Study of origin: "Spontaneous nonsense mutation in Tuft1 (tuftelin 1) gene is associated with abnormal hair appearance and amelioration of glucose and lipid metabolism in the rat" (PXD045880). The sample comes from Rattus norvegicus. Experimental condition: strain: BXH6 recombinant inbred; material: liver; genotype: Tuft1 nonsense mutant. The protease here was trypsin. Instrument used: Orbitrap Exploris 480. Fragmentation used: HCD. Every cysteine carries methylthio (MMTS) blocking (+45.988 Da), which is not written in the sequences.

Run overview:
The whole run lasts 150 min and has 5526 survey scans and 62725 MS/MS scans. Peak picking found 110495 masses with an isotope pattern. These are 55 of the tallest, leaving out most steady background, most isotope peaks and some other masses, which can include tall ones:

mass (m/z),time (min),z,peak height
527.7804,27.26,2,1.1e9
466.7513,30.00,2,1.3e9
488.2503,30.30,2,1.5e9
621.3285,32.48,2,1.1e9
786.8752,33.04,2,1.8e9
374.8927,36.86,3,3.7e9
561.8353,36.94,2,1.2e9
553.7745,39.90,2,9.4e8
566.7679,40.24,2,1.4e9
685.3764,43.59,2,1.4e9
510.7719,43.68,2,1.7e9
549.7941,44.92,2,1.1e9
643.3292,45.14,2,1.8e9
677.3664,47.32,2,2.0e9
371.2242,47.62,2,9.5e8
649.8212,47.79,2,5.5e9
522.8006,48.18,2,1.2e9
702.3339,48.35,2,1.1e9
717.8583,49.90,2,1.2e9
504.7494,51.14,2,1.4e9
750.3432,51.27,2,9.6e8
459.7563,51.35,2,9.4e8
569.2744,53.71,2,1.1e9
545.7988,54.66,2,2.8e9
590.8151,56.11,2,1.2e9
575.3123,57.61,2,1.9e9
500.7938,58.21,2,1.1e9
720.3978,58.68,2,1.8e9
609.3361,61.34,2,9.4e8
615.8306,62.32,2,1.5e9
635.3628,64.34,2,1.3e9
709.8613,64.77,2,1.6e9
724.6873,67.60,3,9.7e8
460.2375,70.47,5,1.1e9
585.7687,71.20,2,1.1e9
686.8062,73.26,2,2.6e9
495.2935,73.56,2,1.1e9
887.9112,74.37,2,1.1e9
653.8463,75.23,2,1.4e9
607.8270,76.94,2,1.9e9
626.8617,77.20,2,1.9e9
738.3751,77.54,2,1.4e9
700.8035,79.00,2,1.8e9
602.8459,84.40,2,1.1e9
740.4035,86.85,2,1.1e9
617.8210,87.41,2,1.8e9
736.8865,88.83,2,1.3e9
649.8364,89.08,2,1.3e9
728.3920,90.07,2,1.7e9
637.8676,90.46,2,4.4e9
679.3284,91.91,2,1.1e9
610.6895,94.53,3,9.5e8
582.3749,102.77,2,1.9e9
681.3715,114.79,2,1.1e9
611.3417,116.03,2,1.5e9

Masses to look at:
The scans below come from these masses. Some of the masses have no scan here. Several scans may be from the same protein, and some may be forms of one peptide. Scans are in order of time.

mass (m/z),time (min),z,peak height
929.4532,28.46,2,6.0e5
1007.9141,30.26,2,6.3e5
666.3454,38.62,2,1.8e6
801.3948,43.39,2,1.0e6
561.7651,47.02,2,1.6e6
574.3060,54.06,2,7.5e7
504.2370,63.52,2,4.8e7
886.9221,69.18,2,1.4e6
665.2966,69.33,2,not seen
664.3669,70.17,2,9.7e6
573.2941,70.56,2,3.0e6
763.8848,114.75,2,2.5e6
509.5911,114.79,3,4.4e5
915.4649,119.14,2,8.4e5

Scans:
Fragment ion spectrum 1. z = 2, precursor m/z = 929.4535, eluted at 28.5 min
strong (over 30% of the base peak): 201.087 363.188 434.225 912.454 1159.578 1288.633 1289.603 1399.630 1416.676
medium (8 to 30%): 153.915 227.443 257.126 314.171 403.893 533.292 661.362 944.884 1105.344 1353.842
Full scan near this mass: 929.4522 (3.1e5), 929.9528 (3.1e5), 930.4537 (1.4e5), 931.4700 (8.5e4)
Interpretation: EALQQEGGQQQQVASEK, probability 99%
Peak labels:
1159.578 → y11
1416.676 → y13
434.225 → y4
363.188 → y3
201.087 → b2
533.292 → y5
257.126 → int QQ
314.171 → b3
661.362 → y6

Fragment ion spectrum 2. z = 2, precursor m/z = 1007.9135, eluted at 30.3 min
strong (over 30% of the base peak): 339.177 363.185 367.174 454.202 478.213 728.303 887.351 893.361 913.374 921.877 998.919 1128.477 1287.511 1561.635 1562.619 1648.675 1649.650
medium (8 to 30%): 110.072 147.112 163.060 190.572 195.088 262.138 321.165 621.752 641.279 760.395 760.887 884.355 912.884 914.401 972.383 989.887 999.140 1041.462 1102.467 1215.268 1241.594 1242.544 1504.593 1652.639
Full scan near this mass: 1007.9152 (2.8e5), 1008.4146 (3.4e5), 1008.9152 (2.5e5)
Interpretation: ATGHSGGGCISQGQSYDTDK, probability 99%
Peak labels:
998.919 → prec-H2O²⁺
913.374 → y8
1648.675 → y16
367.174 → b4
893.361 → y17²⁺
1561.635 → y15
1128.477 → y10
887.351 → b10
454.202 → b5
921.877 → y18²⁺
728.303 → y6
339.177 → a4
363.185 → y3
478.213 → y4
1287.511 → b14
641.279 → y5
1504.593 → y14
884.355 → y17-H2O²⁺
1652.639 → b17
110.072 → imm(H)
1041.462 → y9
147.112 → y1
912.884 → y18-H2O²⁺
262.138 → y2
972.383 → y19²⁺
195.088 → int GH

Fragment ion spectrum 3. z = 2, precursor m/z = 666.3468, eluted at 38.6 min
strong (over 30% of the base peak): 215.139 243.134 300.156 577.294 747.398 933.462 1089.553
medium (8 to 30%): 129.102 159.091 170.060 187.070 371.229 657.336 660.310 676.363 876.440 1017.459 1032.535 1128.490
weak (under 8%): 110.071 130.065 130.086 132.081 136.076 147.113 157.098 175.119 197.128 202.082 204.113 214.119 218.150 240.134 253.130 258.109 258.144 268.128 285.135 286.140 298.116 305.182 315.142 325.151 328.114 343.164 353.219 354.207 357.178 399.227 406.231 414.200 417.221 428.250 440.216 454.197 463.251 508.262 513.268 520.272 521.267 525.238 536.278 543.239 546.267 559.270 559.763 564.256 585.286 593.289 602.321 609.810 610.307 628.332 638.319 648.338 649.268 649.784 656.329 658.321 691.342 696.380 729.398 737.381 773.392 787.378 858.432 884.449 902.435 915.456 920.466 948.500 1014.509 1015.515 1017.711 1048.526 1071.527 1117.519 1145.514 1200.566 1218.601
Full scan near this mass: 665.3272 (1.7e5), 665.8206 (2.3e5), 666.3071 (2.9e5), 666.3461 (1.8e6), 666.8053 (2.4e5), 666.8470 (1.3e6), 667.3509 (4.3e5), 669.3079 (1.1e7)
Interpretation: LEGVGEAVGGGTSAK, probability 99%
Peak labels:
933.462 → y11
577.294 → y7
1089.553 → y13
243.134 → b2
300.156 → b3
747.398 → y9
215.139 → a2
676.363 → y8
371.229 → a4
129.102 → y1-H2O
876.440 → y10
187.070 → int EG
657.336 → prec-H2O²⁺
1032.535 → y12
520.272 → y6
147.113 → y1
399.227 → b4
915.456 → y11-H2O
258.109 → int GEA
1218.601 → y14
286.140 → int EGV
357.178 → int VGEA
305.182 → y3
214.119 → int GVG
656.329 → b7
157.098 → int GV
463.251 → y5
343.164 → int EGVG
536.278 → y13-H2O²⁺
130.086 → y1-NH3
218.150 → y2
610.307 → y14²⁺ iso1
268.128 → int EGV-H2O
1015.515 → y12-NH3
638.319 → b7-H2O
406.231 → y4
609.810 → y14²⁺
737.381 → b8-H2O
585.286 → b6
628.332 → a7
508.262 → y12-NH3²⁺
858.432 → y10-H2O
729.398 → y9-H2O

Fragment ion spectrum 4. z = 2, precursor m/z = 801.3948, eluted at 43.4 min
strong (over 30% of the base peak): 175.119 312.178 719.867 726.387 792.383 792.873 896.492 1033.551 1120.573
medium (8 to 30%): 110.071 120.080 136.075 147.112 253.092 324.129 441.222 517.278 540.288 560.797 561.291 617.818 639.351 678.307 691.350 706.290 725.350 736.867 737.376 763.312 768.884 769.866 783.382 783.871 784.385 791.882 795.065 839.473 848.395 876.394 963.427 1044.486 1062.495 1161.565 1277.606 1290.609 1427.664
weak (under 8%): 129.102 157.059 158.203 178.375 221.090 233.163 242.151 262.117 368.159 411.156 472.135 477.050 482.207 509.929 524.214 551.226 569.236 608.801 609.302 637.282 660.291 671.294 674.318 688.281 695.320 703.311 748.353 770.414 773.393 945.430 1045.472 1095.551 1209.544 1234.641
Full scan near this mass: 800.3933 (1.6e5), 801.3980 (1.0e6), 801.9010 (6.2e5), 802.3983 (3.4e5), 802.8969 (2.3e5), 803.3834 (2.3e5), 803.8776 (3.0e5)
Interpretation: YGFNSHGLSVVEHR, probability 99%
Peak labels:
792.873 → prec-NH3²⁺
896.492 → y8
312.178 → y2
792.383 → prec-H2O²⁺
175.119 → y1
1033.551 → y9
726.387 → y6
719.867 → y13²⁺
1120.573 → y10
517.278 → y9²⁺
120.080 → imm(F)
706.290 → b6
1290.609 → b12
441.222 → y3
839.473 → y7
617.818 → y11²⁺
691.350 → y12²⁺
540.288 → y4
110.071 → imm(H)
560.797 → y10²⁺
1161.565 → b11
763.312 → b7
876.394 → b8
1044.486 → b10-H2O
136.075 → imm(Y)
639.351 → y5
1427.664 → b13
963.427 → b9
1062.495 → b10
569.236 → b5
609.302 → y11-NH3²⁺
688.281 → b6-H2O
262.117 → int FN
1045.472 → b10-NH3
1234.641 → y11
368.159 → b3
945.430 → b9-H2O
551.226 → b5-H2O
608.801 → y11-H2O²⁺
221.090 → b2
482.207 → b4

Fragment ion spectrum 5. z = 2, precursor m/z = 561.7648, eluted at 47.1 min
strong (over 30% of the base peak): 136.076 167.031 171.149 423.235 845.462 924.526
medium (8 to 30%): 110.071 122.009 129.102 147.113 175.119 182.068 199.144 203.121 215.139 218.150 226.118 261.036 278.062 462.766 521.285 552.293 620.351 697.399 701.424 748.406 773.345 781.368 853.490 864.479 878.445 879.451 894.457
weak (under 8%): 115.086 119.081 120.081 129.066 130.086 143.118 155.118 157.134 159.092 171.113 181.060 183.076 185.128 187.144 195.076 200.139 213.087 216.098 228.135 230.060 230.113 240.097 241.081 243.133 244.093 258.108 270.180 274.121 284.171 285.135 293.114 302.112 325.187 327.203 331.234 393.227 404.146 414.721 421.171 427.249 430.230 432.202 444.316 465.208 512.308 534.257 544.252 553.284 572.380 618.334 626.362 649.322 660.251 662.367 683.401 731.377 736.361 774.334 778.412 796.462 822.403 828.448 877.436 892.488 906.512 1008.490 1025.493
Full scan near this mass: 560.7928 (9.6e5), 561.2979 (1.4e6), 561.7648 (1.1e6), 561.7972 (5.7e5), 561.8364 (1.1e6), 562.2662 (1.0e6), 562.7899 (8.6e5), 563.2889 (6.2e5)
Interpretation: CQPQVQAFR, probability 99%
Peak labels:
845.462 → y7
423.235 → y7²⁺
122.009 → a1
620.351 → y5
278.062 → b2
748.406 → y6
261.036 → b2-NH3
521.285 → y4
175.119 → y1
414.721 → y7-NH3²⁺
393.227 → y3
120.081 → imm(F)
325.187 → int PQV
731.377 → y6-NH3
Another precursor seems to contribute: VVAGVASALAHK, charge 2, m/z 561.84; its peaks: y1 147.113, b2 199.144, b3 270.180, y2 284.171, b4 327.203, y6 626.362, y7 697.399, y8 796.462, y9 853.490, y10 924.526

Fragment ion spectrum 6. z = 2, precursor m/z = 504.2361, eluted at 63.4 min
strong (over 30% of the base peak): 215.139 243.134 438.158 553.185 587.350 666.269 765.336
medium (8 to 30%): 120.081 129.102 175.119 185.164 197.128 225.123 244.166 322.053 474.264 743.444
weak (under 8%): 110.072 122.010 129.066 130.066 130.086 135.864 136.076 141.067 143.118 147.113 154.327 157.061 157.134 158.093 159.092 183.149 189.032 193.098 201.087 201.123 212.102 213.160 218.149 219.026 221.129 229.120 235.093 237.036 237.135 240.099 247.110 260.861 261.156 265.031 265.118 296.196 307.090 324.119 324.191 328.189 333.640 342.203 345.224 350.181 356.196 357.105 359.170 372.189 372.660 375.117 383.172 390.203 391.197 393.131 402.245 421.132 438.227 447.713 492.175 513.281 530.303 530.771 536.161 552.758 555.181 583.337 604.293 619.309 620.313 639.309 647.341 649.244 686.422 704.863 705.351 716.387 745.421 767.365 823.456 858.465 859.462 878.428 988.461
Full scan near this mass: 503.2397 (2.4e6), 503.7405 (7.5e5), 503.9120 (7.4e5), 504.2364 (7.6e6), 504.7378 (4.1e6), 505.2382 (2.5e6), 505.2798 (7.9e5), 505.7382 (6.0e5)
Interpretation: ELVLDNCR, probability 99%
Peak labels:
666.269 → y5
553.185 → y4
765.336 → y6
215.139 → a2
243.134 → b2
438.158 → y3
225.123 → b2-H2O
185.164 → int LV-CO
175.119 → y1
324.191 → b3-H2O
213.160 → int LV
342.203 → b3
421.132 → y3-NH3
333.640 → y5²⁺
324.119 → y2
229.120 → int LD
649.244 → y5-NH3
328.189 → int VLD
878.428 → y7
201.123 → int LD-CO
536.161 → y4-NH3
307.090 → y2-NH3
383.172 → y6²⁺
158.093 → y1-NH3

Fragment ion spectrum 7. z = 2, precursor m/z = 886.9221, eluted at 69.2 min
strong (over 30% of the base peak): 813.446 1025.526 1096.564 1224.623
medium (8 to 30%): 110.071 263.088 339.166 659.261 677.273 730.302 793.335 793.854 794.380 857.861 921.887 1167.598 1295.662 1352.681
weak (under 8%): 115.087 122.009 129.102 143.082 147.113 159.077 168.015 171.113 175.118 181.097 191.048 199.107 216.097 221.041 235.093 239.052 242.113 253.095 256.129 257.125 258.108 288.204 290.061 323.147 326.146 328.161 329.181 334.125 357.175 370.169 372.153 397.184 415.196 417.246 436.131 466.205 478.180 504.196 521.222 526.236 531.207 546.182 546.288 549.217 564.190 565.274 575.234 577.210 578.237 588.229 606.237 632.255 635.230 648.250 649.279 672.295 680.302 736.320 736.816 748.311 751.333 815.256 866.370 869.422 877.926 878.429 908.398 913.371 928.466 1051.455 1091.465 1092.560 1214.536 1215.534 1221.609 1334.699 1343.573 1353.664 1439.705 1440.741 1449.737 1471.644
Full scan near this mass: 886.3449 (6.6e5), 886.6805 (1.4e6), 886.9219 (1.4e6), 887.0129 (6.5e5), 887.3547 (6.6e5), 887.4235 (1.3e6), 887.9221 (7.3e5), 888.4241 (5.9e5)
Interpretation: LCASGAGAAPDPAVEEIR, probability 99%
Peak labels:
1025.526 → y9
813.446 → y7
1224.623 → y12
1096.564 → y10
1167.598 → y11
1352.681 → y14
677.273 → b8
659.261 → b8-H2O
1295.662 → y13
730.302 → b9-H2O
263.088 → b2
748.311 → b9
288.204 → y2
1439.705 → y15
546.288 → y4
334.125 → b3
235.093 → a2
549.217 → b6
221.041 → int CA
649.279 → a8
531.207 → b6-H2O
588.229 → b7-H2O
521.222 → a6
175.118 → y1
606.237 → b7
928.466 → y8
143.082 → int AA
115.087 → int AA-CO
417.246 → y3
171.113 → int AV
216.097 → int ASG
478.180 → b5
257.125 → int GAGA
159.077 → int AS

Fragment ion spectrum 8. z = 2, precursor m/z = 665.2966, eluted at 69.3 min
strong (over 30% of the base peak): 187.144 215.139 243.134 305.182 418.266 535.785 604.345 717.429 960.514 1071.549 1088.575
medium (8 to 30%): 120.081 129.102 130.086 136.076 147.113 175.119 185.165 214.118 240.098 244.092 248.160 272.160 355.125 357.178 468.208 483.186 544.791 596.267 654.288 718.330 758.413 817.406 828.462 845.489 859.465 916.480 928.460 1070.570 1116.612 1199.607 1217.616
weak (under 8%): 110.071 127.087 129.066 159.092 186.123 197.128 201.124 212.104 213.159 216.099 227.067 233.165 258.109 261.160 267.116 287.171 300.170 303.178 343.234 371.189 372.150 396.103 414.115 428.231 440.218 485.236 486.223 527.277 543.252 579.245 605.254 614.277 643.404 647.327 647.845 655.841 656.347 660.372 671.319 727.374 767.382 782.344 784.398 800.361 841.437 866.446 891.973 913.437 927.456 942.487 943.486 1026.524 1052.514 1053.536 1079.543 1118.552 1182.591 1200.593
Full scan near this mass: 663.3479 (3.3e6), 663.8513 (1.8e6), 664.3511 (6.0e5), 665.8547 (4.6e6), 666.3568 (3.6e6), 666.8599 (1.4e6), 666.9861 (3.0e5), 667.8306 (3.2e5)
Interpretation: CTYVVLDEADR, probability 90%
Peak labels:
136.076 → imm(Y)
817.406 → y7
175.119 → y1
718.330 → y6
916.480 → y8
396.103 → b3-H2O
1079.543 → y9
605.254 → y5
414.115 → b3

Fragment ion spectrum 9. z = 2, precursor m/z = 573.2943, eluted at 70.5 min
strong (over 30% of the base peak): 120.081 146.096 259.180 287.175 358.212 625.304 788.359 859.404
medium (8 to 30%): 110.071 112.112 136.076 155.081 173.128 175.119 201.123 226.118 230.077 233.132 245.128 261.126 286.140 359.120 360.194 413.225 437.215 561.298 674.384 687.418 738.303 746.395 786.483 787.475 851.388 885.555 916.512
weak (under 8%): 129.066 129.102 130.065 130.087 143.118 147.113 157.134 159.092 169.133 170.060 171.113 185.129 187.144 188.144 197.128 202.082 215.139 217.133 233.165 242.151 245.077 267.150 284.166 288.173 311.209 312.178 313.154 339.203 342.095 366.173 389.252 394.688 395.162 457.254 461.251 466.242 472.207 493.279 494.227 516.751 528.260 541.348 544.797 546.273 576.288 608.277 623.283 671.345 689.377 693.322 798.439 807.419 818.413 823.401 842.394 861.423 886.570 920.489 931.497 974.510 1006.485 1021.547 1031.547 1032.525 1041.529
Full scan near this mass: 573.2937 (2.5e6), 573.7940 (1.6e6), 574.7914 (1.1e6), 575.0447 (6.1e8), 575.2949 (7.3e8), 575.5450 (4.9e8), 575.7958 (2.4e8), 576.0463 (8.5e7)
Interpretation: NDELLGDLTR, probability 90%
Peak labels:
674.384 → y6
561.298 → y5
787.475 → y7
230.077 → b2
359.120 → b3
175.119 → y1
916.512 → y8
389.252 → y3
202.082 → a2
472.207 → b4
342.095 → b3-NH3
1031.547 → y9
Another precursor seems to contribute: M(+15.99)LVVLLQGTR, charge 2, m/z 573.34; its peaks: b2 261.126, b3 360.194, y6 687.418, y7 786.483, y8 885.555

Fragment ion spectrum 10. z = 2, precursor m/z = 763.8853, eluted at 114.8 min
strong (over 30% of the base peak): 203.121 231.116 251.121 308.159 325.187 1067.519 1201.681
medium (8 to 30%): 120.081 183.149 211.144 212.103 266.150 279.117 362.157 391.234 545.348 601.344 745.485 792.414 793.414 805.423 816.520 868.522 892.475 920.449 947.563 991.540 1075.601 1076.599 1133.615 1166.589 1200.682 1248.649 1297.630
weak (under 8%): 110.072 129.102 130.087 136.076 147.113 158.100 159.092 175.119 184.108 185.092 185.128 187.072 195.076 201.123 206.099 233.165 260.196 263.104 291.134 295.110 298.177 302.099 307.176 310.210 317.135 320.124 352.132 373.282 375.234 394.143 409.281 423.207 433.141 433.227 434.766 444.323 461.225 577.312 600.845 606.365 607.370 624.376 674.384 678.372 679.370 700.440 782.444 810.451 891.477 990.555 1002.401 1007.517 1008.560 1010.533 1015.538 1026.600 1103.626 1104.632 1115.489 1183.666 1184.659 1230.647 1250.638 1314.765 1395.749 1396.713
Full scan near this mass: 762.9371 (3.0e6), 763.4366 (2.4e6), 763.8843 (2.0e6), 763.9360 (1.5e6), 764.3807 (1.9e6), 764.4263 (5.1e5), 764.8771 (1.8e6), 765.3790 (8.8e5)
Interpretation: MFDGEMASLTAILK, probability 99%
Peak labels:
251.121 → a2
1248.649 → y12
120.081 → imm(F)
947.563 → y9
816.520 → y8
745.485 → y7
1133.615 → y11
279.117 → b2
1076.599 → y10
394.143 → b3
147.113 → y1
129.102 → y1-H2O
260.196 → y2
444.323 → y4
373.282 → y3
1230.647 → y12-H2O
130.087 → y1-NH3
Another precursor seems to contribute: MVMVFDMEGLSLR, charge 2, m/z 764.37; its peaks: y1 175.119, b2 231.116, b3 362.157, y3 375.234, b4 461.225, y6 674.384, y7 805.423, y8 920.449, y9 1067.519, y10 1166.589, y11 1297.630

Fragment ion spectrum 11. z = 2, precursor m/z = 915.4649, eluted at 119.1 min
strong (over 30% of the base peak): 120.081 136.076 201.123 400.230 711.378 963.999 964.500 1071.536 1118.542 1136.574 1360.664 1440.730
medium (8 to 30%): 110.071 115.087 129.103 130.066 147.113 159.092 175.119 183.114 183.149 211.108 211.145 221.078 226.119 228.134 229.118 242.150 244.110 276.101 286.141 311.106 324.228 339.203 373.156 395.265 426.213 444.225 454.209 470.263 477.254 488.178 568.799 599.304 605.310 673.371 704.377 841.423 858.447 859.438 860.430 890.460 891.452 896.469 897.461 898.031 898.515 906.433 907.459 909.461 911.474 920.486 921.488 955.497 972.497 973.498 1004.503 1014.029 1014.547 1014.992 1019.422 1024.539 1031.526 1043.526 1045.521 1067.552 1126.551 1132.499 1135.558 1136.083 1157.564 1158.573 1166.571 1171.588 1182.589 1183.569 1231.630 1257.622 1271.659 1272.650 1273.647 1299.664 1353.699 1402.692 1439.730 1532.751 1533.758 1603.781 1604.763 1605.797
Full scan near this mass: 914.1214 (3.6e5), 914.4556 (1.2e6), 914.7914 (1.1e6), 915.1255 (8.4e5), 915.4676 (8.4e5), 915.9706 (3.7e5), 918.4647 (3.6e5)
Interpretation: IDLQEINNWVQAQMK, probability 99%
Peak labels:
201.123 → a2
1118.542 → y9
1360.664 → y11
159.092 → imm(W)
229.118 → b2
1231.630 → y10
605.310 → y5
599.304 → b5
1353.699 → b11
147.113 → y1
1004.503 → y8
477.254 → y4
704.377 → y6
890.460 → y7
211.108 → b2-H2O
129.103 → y1-H2O
1126.551 → b9
470.263 → b4
Another precursor seems to contribute: SGMISGLDFSDVMVTIR, charge 2, m/z 914.46; its peaks: y1 175.119, b3 276.101, y8 920.486, y9 1067.552, y10 1182.589, y13 1439.730

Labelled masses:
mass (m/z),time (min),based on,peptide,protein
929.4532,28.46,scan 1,EALQQEGGQQQQVASEK,Golga4
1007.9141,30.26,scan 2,ATGHSGGGCISQGQSYDTDK,Fn3krp
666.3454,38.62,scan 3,LEGVGEAVGGGTSAK,Golga4
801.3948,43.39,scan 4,YGFNSHGLSVVEHR,Dhodh
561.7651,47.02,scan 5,CQPQVQAFR,Coa4
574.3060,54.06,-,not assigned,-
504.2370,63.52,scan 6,ELVLDNCR,Anp32a
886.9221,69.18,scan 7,LCASGAGAAPDPAVEEIR,Nubp1
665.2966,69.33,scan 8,CTYVVLDEADR,Ddx23
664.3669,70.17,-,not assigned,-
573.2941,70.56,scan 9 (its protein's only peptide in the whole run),NDELLGDLTR,Phldb2 (rests on one peptide)
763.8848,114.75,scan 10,MFDGEMASLTAILK,Fn3krp
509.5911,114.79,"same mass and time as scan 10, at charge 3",MFDGEMASLTAILK,Fn3krp
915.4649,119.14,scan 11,IDLQEINNWVQAQMK,Serpinf1

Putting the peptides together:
- Scans 1 and 3: 2 peptides of Golgin subfamily A member 4 (Golga4, Q5U4E6). These scans cover residues 312-326 and 1362-1378 of its 2259 residues.
- Scans 2 and 10: 2 peptides of protein-ribulosamine 3-kinase (Fn3krp, F7F739). These scans cover residues 542-561 and 577-590 of its 835 residues.